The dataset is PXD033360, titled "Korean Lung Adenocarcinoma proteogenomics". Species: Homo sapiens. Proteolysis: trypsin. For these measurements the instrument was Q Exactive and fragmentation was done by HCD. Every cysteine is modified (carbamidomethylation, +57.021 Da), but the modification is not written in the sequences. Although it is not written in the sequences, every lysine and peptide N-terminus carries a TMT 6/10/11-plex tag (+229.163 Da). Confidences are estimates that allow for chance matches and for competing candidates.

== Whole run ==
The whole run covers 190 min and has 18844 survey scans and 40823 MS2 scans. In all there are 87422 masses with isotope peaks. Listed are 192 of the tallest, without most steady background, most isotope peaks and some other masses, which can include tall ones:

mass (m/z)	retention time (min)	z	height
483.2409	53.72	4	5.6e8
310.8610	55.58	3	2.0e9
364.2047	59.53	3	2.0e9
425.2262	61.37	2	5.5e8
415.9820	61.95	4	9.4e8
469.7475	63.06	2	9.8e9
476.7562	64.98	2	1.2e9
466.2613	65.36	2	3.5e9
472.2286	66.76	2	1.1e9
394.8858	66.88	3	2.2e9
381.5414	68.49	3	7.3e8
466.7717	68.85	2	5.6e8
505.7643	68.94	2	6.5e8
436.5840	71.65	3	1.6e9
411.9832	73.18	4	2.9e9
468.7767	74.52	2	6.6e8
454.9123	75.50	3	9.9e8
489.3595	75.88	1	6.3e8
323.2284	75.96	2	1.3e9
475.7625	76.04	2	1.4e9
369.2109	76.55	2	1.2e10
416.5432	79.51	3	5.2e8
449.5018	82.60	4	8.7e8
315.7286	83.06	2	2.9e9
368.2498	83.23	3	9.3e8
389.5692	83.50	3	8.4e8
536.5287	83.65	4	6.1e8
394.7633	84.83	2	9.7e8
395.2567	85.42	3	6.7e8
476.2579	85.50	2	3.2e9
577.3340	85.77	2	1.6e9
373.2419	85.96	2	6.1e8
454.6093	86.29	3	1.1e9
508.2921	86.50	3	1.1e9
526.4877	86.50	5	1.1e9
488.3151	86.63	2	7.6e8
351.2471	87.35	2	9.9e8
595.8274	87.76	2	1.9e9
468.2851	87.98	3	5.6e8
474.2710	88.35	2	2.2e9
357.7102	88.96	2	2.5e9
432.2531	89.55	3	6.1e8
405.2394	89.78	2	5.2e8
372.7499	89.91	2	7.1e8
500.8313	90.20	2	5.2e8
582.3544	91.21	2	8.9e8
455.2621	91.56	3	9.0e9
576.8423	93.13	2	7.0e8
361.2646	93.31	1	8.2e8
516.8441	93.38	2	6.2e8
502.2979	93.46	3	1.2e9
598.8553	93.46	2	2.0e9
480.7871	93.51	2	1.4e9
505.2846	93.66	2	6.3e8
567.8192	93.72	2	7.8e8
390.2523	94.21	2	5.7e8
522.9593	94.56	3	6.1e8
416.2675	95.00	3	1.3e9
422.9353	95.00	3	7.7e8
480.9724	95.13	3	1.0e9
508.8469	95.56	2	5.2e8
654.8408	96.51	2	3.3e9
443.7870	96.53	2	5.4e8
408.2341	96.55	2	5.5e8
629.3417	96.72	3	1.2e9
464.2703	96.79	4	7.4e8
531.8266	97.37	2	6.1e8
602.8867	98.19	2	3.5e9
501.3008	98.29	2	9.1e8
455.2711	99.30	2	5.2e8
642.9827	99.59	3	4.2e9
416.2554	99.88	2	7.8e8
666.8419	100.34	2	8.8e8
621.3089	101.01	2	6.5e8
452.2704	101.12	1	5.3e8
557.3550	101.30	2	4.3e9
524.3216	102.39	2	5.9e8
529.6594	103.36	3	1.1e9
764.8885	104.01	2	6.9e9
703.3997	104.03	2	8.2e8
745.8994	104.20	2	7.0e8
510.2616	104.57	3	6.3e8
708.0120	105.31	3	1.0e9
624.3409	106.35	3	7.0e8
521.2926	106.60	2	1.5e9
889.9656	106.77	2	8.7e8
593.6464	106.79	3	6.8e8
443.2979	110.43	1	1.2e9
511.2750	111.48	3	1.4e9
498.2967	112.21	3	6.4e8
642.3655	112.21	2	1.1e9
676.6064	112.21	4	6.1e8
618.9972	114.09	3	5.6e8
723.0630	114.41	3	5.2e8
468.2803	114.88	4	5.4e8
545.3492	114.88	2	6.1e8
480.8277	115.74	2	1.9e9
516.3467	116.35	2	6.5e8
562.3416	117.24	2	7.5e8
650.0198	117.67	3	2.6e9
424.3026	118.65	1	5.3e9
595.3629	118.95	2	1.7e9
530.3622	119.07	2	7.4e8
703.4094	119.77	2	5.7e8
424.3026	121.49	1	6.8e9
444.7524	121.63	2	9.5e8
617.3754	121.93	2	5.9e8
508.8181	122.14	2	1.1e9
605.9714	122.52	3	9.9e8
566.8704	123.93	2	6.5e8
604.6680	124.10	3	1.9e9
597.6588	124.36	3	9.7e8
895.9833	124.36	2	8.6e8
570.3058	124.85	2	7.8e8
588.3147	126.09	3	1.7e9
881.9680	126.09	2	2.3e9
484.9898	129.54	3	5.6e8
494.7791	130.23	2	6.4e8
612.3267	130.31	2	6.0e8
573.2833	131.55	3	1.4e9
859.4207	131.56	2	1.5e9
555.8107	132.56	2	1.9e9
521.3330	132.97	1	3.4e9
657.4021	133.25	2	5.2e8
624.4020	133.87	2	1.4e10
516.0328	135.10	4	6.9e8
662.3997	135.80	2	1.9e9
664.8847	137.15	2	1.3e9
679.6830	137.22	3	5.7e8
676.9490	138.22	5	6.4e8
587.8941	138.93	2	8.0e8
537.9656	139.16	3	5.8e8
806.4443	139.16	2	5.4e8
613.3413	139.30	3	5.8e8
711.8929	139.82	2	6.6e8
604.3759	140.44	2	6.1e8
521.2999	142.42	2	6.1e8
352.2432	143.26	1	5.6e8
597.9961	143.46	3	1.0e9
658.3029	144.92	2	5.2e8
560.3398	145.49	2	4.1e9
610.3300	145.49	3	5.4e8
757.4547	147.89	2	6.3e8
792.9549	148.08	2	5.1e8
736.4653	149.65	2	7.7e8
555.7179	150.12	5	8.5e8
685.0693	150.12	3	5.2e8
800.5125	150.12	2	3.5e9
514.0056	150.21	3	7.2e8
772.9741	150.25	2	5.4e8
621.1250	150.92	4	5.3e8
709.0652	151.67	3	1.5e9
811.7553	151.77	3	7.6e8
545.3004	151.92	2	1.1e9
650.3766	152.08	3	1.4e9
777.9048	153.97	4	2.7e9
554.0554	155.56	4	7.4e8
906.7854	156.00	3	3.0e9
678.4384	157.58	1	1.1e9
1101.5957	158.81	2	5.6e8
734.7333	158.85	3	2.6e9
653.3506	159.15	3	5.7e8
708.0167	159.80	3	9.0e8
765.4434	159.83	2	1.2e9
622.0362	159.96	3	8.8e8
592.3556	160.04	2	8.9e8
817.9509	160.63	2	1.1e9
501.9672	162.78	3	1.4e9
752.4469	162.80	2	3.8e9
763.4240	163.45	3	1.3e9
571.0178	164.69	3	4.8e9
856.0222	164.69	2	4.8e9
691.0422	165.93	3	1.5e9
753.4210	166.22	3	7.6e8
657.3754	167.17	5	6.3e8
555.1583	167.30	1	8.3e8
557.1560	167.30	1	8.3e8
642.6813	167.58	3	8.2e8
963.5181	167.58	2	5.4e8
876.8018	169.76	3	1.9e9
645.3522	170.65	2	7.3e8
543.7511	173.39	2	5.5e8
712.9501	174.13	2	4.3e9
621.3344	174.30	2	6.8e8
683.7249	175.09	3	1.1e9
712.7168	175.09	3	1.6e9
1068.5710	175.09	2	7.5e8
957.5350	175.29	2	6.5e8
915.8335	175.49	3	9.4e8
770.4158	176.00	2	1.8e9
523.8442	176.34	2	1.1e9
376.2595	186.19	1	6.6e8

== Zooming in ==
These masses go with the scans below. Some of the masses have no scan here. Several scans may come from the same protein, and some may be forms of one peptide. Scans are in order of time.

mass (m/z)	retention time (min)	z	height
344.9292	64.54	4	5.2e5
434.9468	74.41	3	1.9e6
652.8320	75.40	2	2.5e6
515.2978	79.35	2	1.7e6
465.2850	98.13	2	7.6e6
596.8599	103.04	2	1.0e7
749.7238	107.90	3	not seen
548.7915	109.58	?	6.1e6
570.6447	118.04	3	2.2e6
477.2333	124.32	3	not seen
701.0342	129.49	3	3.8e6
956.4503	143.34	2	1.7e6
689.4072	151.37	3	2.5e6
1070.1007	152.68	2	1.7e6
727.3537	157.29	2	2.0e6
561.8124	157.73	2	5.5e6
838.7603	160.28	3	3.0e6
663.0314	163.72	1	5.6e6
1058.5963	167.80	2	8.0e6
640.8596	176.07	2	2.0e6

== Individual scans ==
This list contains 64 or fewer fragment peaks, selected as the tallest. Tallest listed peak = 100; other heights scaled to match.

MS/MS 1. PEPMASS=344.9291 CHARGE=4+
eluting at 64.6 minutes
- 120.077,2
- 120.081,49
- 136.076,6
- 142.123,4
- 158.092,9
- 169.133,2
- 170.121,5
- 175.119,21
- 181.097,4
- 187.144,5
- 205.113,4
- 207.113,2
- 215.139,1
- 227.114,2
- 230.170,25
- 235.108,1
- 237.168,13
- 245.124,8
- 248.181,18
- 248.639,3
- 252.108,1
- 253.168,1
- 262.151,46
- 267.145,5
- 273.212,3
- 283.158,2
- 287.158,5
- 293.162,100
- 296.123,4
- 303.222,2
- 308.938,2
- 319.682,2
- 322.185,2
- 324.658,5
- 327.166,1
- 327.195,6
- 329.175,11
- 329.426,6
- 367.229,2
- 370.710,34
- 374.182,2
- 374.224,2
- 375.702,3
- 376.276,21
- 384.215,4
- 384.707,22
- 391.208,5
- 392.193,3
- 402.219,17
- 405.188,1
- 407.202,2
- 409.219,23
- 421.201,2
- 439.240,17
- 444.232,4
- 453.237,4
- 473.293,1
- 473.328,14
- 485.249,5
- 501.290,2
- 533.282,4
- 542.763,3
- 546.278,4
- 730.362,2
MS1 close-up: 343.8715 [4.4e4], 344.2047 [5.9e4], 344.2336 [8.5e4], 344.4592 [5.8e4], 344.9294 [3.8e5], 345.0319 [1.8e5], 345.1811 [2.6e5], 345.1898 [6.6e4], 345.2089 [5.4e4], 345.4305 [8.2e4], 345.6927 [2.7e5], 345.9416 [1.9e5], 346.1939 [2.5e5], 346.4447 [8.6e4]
Assignment: NGVM[+15.9949]PSHFSR
Reliability: high
Matched peaks: immonium F = 120.081 | y1-NH3 = 158.092 | y1 = 175.119 | y3++ = 205.113 | intact tag = 230.170 | y2-NH3 = 245.124 | y2 = 262.151 | y3-H2O = 391.208 | y3-NH3 = 392.193 | y3 = 409.219 | y4 = 546.278 | y6 = 730.362

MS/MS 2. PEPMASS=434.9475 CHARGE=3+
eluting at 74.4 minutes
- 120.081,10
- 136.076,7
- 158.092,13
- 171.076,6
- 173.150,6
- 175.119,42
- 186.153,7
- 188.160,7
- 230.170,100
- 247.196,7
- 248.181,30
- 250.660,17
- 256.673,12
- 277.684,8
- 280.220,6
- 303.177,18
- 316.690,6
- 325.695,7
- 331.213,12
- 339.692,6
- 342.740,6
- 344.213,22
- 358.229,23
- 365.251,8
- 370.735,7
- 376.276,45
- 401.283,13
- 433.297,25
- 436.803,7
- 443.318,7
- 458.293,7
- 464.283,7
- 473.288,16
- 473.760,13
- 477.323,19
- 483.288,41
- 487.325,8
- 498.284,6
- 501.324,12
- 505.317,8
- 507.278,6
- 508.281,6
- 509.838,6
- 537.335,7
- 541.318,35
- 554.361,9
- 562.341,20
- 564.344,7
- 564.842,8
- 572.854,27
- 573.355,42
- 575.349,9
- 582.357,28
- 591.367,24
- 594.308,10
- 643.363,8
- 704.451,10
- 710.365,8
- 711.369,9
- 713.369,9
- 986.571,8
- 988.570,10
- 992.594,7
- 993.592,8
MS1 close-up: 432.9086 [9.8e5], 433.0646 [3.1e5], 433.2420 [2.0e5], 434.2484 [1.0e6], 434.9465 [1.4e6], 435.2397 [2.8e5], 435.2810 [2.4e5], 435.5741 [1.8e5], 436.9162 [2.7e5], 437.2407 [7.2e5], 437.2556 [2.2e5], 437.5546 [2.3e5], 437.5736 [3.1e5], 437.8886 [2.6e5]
Assignment: NRVINTK
Reliability: high
Matched peaks: intact tag = 230.170 | b2++ = 250.660 | b1 = 344.213 | y1 = 376.276 | b6++ = 464.283 | y2 = 477.323 | b2-NH3 = 483.288 | y3-H2O = 573.355 | b3-NH3 = 582.357 | y3 = 591.367 | y4 = 704.451

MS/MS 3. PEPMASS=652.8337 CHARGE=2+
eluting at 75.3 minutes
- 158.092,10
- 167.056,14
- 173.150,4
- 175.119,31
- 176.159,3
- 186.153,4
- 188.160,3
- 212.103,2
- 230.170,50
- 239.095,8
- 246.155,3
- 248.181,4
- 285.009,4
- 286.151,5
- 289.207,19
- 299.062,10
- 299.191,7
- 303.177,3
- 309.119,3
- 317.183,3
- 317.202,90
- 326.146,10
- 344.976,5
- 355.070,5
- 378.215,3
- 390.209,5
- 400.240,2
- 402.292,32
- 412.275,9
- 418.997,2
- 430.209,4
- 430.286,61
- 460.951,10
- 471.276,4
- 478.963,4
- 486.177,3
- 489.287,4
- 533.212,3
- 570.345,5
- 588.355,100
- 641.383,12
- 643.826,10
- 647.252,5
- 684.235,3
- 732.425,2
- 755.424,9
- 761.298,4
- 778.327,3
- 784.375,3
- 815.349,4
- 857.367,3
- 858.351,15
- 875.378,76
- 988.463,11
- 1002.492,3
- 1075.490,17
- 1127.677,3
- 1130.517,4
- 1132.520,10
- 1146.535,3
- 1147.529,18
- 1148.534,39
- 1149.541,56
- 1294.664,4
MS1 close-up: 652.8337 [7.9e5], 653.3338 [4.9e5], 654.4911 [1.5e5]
Assignment: SIPNNCSGAR
Reliability: high
Matched peaks: y1-NH3 = 158.092 | y1 = 175.119 | PN internal = 212.103 | intact tag = 230.170 | y2 = 246.155 | y3-NH3 = 286.151 | a1 = 289.207 | y3 = 303.177 | b1 = 317.202 | PNN internal = 326.146 | y4 = 390.209 | a2 = 402.292 | b2-H2O = 412.275 | b2 = 430.286 | PNNC internal = 486.177 | y5-NH3 = 533.212 | b4 = 641.383 | prec-H2O++ = 643.826 | y6-NH3 = 647.252 | b5 = 755.424 | y7-NH3 = 761.298 | y7 = 778.327 | y8-H2O = 857.367 | y8-NH3 = 858.351 | y8 = 875.378 | y9 = 988.463 | b7 = 1002.492

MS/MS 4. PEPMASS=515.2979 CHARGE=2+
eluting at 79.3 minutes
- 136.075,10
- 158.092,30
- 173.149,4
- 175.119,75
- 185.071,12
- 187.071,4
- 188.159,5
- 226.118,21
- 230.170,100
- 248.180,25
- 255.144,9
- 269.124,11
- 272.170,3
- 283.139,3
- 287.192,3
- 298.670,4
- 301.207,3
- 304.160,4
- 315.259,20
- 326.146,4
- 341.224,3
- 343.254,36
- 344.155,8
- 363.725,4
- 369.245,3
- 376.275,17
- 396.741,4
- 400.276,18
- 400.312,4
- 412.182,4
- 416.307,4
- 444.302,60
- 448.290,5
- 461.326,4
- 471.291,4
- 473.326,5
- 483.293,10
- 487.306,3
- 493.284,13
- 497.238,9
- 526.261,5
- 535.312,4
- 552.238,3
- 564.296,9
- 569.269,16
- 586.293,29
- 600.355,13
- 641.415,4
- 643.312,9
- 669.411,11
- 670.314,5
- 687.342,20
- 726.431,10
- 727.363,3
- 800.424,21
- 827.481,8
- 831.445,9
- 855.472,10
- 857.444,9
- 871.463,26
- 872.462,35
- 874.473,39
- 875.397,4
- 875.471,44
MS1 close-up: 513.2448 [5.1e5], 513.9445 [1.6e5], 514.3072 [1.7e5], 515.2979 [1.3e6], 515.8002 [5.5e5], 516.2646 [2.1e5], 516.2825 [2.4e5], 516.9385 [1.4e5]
Assignment: LTPQGQ[+0.9840]R
Reliability: high
Matched peaks: y1-NH3 = 158.092 | y1 = 175.119 | intact tag = 230.170 | PQG internal = 283.139 | y2 = 304.160 | a1 = 315.259 | b1 = 343.254 | y3-NH3 = 344.155 | PQGQ[+0.9840] internal = 412.182 | a2 = 416.307 | b2 = 444.302 | y5-NH3 = 569.269 | y5 = 586.293 | a4 = 641.415 | b4 = 669.411 | y6-NH3 = 670.314 | y6 = 687.342 | b5 = 726.431 | a6 = 827.481 | b6 = 855.472

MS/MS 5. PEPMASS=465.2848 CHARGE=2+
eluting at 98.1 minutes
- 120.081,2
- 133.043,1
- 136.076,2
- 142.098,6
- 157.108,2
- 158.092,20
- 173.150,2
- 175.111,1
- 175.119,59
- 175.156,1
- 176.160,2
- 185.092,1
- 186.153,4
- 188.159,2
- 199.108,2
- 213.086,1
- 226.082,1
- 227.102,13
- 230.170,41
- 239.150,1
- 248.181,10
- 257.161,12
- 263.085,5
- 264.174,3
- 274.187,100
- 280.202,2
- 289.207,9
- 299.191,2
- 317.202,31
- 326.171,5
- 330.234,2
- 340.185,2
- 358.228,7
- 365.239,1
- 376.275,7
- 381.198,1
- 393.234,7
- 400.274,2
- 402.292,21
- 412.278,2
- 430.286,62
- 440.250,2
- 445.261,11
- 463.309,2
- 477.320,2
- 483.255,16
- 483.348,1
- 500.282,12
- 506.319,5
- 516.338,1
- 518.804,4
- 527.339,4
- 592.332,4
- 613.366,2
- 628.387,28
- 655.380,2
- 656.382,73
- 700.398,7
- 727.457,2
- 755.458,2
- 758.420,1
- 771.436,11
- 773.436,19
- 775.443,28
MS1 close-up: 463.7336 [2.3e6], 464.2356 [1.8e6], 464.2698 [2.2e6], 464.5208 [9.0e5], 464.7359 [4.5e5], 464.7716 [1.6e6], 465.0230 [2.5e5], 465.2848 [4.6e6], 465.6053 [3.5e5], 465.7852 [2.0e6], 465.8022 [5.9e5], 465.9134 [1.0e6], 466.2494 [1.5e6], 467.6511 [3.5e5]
Assignment: no reliable match

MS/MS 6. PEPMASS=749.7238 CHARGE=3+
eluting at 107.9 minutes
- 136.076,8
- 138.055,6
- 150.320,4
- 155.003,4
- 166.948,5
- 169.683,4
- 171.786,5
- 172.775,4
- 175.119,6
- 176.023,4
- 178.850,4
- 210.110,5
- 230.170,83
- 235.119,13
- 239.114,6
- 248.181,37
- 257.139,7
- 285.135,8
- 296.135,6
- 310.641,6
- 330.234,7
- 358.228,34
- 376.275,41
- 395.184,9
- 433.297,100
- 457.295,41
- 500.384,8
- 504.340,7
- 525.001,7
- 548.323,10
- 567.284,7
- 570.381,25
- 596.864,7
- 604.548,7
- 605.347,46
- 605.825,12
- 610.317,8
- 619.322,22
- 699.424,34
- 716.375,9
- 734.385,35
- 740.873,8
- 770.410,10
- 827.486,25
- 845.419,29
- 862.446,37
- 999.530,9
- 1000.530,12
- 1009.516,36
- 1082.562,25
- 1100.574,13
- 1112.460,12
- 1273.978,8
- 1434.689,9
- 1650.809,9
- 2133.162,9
Assignment: QVIEQN[+0.9840]GTHFQEGDGK via the M+1 peak
Reliability: fairly high
Matched peaks: intact tag = 230.170 | TH internal = 239.114 | HF-CO internal = 257.139 | HF internal = 285.135 | GTH internal = 296.135 | a1 = 330.234 | b1 = 358.228 | y1 = 376.275 | y2 = 433.297 | b2 = 457.295 | y3 = 548.323 | b3 = 570.381 | y4 = 605.347 | b9-H2O++ = 610.317 | b9++ = 619.322 | b4 = 699.424 | y5-H2O = 716.375 | y5 = 734.385 | b5 = 827.486 | y6-NH3 = 845.419 | y6 = 862.446 | b7 = 999.530 | b7 M+1 = 1000.530 | y7 = 1009.516 | b8-H2O = 1082.562 | b8 = 1100.574

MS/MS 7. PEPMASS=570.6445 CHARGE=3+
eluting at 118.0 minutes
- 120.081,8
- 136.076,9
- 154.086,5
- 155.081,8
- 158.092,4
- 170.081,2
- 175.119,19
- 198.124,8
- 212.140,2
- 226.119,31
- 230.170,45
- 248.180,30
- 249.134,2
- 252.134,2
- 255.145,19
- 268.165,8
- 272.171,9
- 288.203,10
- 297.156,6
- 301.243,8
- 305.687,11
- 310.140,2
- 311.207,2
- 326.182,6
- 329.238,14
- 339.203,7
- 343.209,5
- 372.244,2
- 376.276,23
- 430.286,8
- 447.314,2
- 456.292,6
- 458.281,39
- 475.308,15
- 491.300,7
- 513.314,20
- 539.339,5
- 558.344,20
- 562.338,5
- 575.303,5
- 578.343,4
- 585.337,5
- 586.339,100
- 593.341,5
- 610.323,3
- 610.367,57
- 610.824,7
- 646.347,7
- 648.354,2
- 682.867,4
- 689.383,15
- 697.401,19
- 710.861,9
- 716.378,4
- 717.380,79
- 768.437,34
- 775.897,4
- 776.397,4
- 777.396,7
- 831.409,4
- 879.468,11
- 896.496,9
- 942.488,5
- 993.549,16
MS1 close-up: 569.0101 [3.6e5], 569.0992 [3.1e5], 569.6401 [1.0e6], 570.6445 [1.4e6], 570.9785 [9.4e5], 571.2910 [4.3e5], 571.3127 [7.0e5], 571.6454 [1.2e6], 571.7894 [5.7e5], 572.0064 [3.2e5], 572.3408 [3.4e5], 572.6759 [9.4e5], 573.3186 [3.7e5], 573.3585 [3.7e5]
Assignment: VEQMPQASPGLAPR
Reliability: high
Matched peaks: PG internal = 155.081 | y1-NH3 = 158.092 | y1 = 175.119 | PQ-CO internal = 198.124 | PQ internal = 226.119 | intact tag = 230.170 | y2-NH3 = 255.145 | PGL internal = 268.165 | y2 = 272.171 | PQA internal = 297.156 | a1 = 301.243 | y6++ = 305.687 | y3-NH3 = 326.182 | b1 = 329.238 | PGLA internal = 339.203 | y3 = 343.209 | a2 = 430.286 | y4 = 456.292 | b2 = 458.281 | y5 = 513.314 | a3 = 558.344 | b3 = 586.339 | y6-NH3 = 593.341 | y6 = 610.367 | a4 = 689.383 | y7 = 697.401 | b4 = 717.380 | y8 = 768.437 | y9-NH3 = 879.468 | y9 = 896.496 | b6 = 942.488 | y10 = 993.549

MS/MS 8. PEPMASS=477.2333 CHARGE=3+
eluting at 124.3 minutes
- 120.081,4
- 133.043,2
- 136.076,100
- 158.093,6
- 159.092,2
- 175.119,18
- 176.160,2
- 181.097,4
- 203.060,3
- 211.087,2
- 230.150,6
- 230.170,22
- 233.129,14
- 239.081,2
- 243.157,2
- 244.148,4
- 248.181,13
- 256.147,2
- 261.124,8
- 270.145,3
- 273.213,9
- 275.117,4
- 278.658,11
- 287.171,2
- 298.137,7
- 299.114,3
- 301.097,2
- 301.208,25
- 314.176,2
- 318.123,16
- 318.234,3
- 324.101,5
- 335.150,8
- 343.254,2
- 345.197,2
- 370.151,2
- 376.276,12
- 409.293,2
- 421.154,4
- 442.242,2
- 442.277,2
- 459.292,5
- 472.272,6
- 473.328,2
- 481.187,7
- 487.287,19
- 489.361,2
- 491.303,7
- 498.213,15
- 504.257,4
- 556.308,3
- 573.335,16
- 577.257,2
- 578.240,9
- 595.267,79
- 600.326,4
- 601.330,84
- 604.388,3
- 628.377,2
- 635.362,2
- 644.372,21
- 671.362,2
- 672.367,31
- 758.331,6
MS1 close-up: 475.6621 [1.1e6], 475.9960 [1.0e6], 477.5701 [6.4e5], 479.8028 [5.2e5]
Assignment: AWNAYPYCR
Reliability: high
Matched peaks: immonium C(cam) = 133.043 | immonium Y = 136.076 | y1-NH3 = 158.093 | immonium W = 159.092 | y1 = 175.119 | intact tag = 230.170 | YP-CO internal = 233.129 | YP internal = 261.124 | a1 = 273.213 | y4++ = 298.137 | b1 = 301.208 | y2-NH3 = 318.123 | YC internal = 324.101 | y2 = 335.150 | PYC internal = 421.154 | a2 = 459.292 | y3-NH3 = 481.187 | b2 = 487.287 | y3 = 498.213 | a3 = 573.335 | y4-H2O = 577.257 | y4-NH3 = 578.240 | y4 = 595.267 | b3 = 601.330 | a4 = 644.372 | b4 = 672.367 | y5 = 758.331

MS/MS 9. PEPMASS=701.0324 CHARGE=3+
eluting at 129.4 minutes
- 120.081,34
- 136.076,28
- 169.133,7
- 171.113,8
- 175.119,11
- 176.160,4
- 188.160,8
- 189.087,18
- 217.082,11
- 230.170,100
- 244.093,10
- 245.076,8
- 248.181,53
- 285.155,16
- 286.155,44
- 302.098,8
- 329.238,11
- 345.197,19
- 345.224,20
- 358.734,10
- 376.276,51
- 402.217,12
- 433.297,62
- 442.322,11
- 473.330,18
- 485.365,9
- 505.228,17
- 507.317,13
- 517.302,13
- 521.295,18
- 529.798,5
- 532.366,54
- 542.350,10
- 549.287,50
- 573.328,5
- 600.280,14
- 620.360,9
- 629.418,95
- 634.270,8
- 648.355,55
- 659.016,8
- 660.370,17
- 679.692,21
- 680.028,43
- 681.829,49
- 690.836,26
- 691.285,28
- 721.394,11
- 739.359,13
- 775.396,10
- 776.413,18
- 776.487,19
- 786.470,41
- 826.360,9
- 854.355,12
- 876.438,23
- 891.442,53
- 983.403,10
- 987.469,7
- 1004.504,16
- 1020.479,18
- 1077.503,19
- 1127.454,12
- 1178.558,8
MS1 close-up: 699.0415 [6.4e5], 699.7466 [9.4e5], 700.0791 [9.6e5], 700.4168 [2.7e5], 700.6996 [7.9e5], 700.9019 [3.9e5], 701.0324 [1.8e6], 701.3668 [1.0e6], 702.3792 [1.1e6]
Assignment: DGFVQDEGTM[+15.9949]FPVGK
Reliability: fairly high
Matched peaks: immonium F = 120.081 | DE-CO internal = 217.082 | intact tag = 230.170 | QD internal = 244.093 | DE internal = 245.076 | DEG internal = 302.098 | b1 = 345.197 | y1 = 376.276 | b2 = 402.217 | y2 = 433.297 | a3 = 521.295 | y3 = 532.366 | b3 = 549.287 | a4 = 620.360 | y4 = 629.418 | b4 = 648.355 | prec-CH4SO+++ = 679.692 | prec-CH4SO+++ M+1 = 680.028 | b5 = 776.413 | y5 = 776.487 | b6 = 891.442 | b7 = 1020.479 | b8 = 1077.503 | b9 = 1178.558

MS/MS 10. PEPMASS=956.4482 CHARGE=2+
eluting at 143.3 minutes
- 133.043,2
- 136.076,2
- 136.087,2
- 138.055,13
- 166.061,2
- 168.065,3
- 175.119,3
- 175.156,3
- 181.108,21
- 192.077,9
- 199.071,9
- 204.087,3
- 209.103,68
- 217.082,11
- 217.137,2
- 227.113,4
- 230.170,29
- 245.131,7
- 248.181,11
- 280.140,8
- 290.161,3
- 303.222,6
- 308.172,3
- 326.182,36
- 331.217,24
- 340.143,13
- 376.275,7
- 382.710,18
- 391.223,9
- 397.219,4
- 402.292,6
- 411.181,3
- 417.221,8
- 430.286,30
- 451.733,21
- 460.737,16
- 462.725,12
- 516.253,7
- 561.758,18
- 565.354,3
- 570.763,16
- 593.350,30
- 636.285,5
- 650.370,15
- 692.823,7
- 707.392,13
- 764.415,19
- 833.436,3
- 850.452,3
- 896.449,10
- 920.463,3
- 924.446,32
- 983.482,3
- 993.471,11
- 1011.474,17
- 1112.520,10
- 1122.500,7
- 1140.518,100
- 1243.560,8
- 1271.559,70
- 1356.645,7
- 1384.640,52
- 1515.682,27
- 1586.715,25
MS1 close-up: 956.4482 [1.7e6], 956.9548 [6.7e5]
Assignment: TVYGGGCSEMLMAHAV
Reliability: high
Matched peaks: immonium C(cam) = 133.043 | immonium Y = 136.076 | AH-CO internal = 181.108 | SE-H2O internal = 199.071 | AH internal = 209.103 | SE internal = 217.082 | ML-CO internal = 217.137 | intact tag = 230.170 | ML internal = 245.131 | AHA internal = 280.140 | a1 = 303.222 | y3-H2O = 308.172 | y3 = 326.182 | b1 = 331.217 | MAH internal = 340.143 | y4 = 397.219 | a2 = 402.292 | MAHA internal = 411.181 | b2 = 430.286 | a3 = 565.354 | b3 = 593.350 | b4 = 650.370 | b5 = 707.392 | b6 = 764.415 | a7 = 896.449 | b7 = 924.446 | a8 = 983.482 | b8-H2O = 993.471 | b8 = 1011.474 | a9 = 1112.520 | b9-H2O = 1122.500 | b9 = 1140.518 | a10 = 1243.560 | b10 = 1271.559 | a11 = 1356.645 | b11 = 1384.640 | b12 = 1515.682 | b13 = 1586.715

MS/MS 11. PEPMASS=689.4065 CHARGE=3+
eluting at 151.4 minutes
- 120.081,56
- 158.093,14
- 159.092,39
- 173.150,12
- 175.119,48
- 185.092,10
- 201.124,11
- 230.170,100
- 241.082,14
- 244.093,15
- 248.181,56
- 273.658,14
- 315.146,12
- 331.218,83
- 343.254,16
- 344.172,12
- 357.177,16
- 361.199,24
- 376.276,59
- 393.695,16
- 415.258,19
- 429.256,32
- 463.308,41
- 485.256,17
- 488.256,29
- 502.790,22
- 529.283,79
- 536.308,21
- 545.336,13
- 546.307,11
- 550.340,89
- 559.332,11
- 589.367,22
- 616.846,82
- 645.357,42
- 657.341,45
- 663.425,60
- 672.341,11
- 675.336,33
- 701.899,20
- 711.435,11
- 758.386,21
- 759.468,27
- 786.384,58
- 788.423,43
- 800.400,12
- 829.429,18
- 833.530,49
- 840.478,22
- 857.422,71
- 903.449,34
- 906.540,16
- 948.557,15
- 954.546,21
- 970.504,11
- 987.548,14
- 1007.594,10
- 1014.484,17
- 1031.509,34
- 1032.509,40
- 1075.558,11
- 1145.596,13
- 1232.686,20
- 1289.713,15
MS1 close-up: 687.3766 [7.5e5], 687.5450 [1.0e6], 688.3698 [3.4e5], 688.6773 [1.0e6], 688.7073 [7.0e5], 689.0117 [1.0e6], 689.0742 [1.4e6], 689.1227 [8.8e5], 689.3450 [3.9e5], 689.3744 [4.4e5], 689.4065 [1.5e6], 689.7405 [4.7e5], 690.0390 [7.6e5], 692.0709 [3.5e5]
Assignment: ITRQEFIDGILSSK via the M+1 peak
Reliability: high
Matched peaks: immonium F = 120.081 | intact tag = 230.170 | b1 = 343.254 | y1 = 376.276 | b5++ = 429.256 | y2 = 463.308 | b6++ = 502.790 | y3 = 550.340 | b7++ = 559.332 | b8++ = 616.846 | b9++ = 645.357 | y4 = 663.425 | b10++ = 701.899 | b4-NH3 = 711.435 | y6 = 833.530 | b5-NH3 = 840.478 | y7 = 948.557 | b6-NH3 = 987.548 | b8 = 1232.686 | b9 = 1289.713

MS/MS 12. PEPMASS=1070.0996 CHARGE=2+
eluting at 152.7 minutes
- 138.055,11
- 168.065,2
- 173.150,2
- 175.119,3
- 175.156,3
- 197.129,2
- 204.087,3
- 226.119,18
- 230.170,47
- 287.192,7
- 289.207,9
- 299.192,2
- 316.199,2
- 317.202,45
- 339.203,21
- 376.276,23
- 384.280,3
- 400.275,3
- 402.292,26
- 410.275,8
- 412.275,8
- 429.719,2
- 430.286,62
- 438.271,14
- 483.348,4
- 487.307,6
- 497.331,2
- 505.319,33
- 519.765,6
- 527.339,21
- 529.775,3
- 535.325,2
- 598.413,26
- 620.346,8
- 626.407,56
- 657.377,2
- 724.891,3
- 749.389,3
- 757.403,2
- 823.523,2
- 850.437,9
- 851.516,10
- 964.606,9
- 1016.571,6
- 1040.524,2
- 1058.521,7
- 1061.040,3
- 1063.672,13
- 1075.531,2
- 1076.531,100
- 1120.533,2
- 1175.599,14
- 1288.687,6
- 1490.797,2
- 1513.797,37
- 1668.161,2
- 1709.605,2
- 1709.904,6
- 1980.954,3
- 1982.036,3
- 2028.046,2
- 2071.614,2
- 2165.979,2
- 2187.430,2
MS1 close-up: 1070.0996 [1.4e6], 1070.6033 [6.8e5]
Assignment: SLPVPQLVPETEDEK
Reliability: high
Matched peaks: PV internal = 197.129 | PQ internal = 226.119 | intact tag = 230.170 | a1 = 289.207 | b1 = 317.202 | PQL internal = 339.203 | y1 = 376.276 | a2 = 402.292 | b2-H2O = 412.275 | b2 = 430.286 | VPQL internal = 438.271 | y2-H2O = 487.307 | y2 = 505.319 | b3 = 527.339 | PVPQL internal = 535.325 | a4 = 598.413 | y3 = 620.346 | b4 = 626.407 | y4 = 749.389 | y11++ = 757.403 | a6 = 823.523 | y5 = 850.437 | b6 = 851.516 | b7 = 964.606 | y7-H2O = 1058.521 | b8 = 1063.672 | y7 = 1076.531 | y8 = 1175.599 | y9 = 1288.687 | y11 = 1513.797 | y13 = 1709.904

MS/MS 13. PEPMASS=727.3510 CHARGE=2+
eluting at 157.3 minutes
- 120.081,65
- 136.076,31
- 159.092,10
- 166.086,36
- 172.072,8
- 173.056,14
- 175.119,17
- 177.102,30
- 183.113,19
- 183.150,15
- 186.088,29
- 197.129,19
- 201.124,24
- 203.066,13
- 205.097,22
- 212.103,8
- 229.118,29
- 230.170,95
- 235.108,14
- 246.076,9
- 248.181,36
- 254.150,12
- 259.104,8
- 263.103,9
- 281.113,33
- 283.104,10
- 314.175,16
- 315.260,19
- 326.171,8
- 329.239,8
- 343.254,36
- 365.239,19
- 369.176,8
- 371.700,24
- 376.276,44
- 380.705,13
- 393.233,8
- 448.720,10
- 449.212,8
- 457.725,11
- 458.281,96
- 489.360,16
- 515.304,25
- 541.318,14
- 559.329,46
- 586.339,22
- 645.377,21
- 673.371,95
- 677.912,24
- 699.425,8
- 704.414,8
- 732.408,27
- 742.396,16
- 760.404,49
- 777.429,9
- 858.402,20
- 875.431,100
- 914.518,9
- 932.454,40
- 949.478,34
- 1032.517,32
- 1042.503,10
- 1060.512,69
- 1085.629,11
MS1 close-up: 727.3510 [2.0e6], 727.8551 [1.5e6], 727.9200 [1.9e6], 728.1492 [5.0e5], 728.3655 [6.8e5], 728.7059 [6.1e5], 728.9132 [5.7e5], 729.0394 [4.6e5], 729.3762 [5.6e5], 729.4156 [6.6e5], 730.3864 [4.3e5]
Assignment: LDTNSDGQLDF
Reliability: high
Matched peaks: immonium F = 120.081 | y1 = 166.086 | DG internal = 173.056 | GQ internal = 186.088 | LD-CO internal = 201.124 | SD internal = 203.066 | LD internal = 229.118 | intact tag = 230.170 | y2-H2O = 263.103 | y2 = 281.113 | a1 = 315.260 | b1 = 343.254 | b2 = 458.281 | b3-H2O = 541.318 | b3 = 559.329 | a4 = 645.377 | b4 = 673.371 | a5 = 732.408 | b5-H2O = 742.396 | b5 = 760.404 | b6-NH3 = 858.402 | b6 = 875.431 | b7 = 932.454 | a8 = 1032.517 | b8-H2O = 1042.503 | b8 = 1060.512

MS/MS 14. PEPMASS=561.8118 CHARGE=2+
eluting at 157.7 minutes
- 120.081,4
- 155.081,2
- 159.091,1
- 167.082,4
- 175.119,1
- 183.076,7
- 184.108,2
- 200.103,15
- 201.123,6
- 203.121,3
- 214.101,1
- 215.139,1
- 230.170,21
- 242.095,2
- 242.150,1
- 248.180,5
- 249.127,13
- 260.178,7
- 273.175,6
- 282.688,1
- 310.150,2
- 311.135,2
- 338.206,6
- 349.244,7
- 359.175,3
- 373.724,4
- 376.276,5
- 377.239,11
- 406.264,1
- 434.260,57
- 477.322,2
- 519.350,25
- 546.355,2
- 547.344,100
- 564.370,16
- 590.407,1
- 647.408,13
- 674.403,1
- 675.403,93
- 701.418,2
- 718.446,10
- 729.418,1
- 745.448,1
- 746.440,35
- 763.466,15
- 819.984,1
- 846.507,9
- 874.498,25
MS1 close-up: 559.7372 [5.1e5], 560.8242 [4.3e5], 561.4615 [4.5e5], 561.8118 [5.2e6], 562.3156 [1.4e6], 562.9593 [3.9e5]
Assignment: FGIQAQMV
Reliability: high
Matched peaks: immonium F = 120.081 | QA internal = 200.103 | intact tag = 230.170 | IQ internal = 242.150 | y2 = 249.127 | a1 = 349.244 | y3-H2O = 359.175 | b1 = 377.239 | a2 = 406.264 | b2 = 434.260 | a3 = 519.350 | b3 = 547.344 | a4 = 647.408 | b4 = 675.403 | a5 = 718.446 | b5-NH3 = 729.418 | b5 = 746.440 | a6 = 846.507 | b6 = 874.498

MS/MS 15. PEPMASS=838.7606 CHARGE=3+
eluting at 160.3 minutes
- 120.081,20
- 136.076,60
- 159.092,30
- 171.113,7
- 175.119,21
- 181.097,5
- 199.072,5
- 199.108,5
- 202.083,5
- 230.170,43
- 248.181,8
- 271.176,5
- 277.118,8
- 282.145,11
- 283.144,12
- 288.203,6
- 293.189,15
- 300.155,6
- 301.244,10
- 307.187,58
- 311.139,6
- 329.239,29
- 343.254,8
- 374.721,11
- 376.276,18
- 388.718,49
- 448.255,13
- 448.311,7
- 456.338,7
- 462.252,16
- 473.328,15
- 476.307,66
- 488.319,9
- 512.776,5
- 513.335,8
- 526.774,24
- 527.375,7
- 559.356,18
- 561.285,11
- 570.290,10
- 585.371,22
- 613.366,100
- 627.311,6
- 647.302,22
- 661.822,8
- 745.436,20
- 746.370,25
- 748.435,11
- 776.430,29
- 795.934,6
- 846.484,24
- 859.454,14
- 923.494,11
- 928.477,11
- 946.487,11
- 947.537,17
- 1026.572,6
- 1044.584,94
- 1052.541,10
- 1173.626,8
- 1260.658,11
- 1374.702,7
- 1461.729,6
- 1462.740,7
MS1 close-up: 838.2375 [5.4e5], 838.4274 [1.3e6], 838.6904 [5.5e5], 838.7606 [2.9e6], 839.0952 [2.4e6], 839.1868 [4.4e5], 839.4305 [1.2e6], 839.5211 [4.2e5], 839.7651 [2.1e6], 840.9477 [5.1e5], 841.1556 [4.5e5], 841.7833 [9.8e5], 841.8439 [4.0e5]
Assignment: VFHYFESNSEPTTWASIIR via the M+1 peak
Reliability: high
Matched peaks: immonium F = 120.081 | immonium Y = 136.076 | immonium W = 159.092 | PT-CO internal = 171.113 | y1 = 175.119 | PT-H2O internal = 181.097 | PT internal = 199.108 | SN internal = 202.083 | intact tag = 230.170 | y2-NH3 = 271.176 | FE internal = 277.118 | PTT-H2O internal = 282.145 | YF-CO internal = 283.144 | y2 = 288.203 | PTT internal = 300.155 | a1 = 301.244 | b3++ = 307.187 | YF internal = 311.139 | b1 = 329.239 | b4++ = 388.718 | a2 = 448.311 | b5++ = 462.252 | b2 = 476.307 | y4 = 488.319 | b6++ = 526.774 | y5 = 559.356 | b7-H2O++ = 561.285 | b7++ = 570.290 | a3 = 585.371 | b3 = 613.366 | b8++ = 627.311 | b9-H2O++ = 661.822 | y6 = 745.436 | a4 = 748.435 | b4 = 776.430 | y7 = 846.484 | b5 = 923.494 | y8 = 947.537 | y9-H2O = 1026.572 | y9 = 1044.584 | b6 = 1052.541 | y10 = 1173.626 | y11 = 1260.658 | y12 = 1374.702 | y13 = 1461.729 | y13 M+1 = 1462.740

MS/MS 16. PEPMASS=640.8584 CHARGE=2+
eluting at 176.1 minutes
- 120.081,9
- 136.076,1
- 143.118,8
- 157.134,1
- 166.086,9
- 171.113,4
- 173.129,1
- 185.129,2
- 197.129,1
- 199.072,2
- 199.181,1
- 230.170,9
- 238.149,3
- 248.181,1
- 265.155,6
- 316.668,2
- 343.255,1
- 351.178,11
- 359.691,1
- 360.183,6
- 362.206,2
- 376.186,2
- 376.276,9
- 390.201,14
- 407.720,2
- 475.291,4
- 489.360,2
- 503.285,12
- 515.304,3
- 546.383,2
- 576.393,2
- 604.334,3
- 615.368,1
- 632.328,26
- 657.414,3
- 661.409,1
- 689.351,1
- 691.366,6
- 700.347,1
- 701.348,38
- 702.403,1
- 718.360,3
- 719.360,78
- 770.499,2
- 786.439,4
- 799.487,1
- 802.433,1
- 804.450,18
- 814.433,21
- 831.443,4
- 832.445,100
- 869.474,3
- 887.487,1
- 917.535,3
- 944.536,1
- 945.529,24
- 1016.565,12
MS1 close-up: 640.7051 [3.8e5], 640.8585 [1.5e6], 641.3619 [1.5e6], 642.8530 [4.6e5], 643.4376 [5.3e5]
Assignment: CIESLIAVF
Reliability: high
Matched peaks: immonium F = 120.081 | AV-CO internal = 143.118 | IA-CO internal = 157.134 | y1 = 166.086 | AV internal = 171.113 | IA internal = 185.129 | intact tag = 230.170 | y2 = 265.155 | a1 = 362.206 | b1 = 390.201 | a2 = 475.291 | b2 = 503.285 | a3 = 604.334 | b3 = 632.328 | a4 = 691.366 | b4-H2O = 701.348 | b4 = 719.360 | a5 = 804.450 | b5-H2O = 814.433 | b5 = 832.445 | a6 = 917.535 | b6 = 945.529 | b7 = 1016.565

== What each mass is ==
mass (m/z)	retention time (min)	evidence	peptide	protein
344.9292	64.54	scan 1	NGVM[+15.9949]PSHFSR	RPS19
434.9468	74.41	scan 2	NRVINTK	C7
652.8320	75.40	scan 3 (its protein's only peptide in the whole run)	SIPNNCSGAR	PRKD2 (rests on one peptide)
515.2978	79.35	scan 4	LTPQGQ[+0.9840]R	RPS19
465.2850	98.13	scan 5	no label	-
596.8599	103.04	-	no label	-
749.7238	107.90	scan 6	QVIEQN[+0.9840]GTHFQEGDGK via the M+1 peak	DST
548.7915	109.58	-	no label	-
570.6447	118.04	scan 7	VEQMPQASPGLAPR	MICALL1
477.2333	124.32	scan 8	AWNAYPYCR	PITPNA (or a close relative)
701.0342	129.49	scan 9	DGFVQDEGTM[+15.9949]FPVGK	C7
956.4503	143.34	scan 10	TVYGGGCSEMLMAHAV	CCT2
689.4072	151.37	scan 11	ITRQEFIDGILSSK via the M+1 peak	DST
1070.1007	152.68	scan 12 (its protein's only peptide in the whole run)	SLPVPQLVPETEDEK	ACOT7 (rests on one peptide)
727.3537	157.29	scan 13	LDTNSDGQLDF	S100A11
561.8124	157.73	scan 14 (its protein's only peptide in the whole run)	FGIQAQMV	PSMB3 (rests on one peptide)
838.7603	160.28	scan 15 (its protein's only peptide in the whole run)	VFHYFESNSEPTTWASIIR via the M+1 peak	PTK2 (rests on one peptide)
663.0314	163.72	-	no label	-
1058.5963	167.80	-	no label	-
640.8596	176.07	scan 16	CIESLIAVF	S100A11

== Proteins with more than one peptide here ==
- Scans 1 and 4: 2 peptides of Small ribosomal subunit protein eS19 (RPS19, P39019). These scans cover residues 85-94 and 123-129 of its 145 residues.
- Scans 2 and 9: 2 peptides of Complement component C7 (C7, P10643). These scans cover residues 153-159 and 579-593 of its 843 residues.
- Scans 6 and 11: 2 peptides of Dystonin (DST, Q03001). These scans cover residues 3802-3817 and 7217-7230 of its 7570 residues.
- Scans 13 and 16: 2 peptides of Protein S100-A11 (S100A11, P31949). These scans cover residues 13-21 and 67-77 of its 105 residues.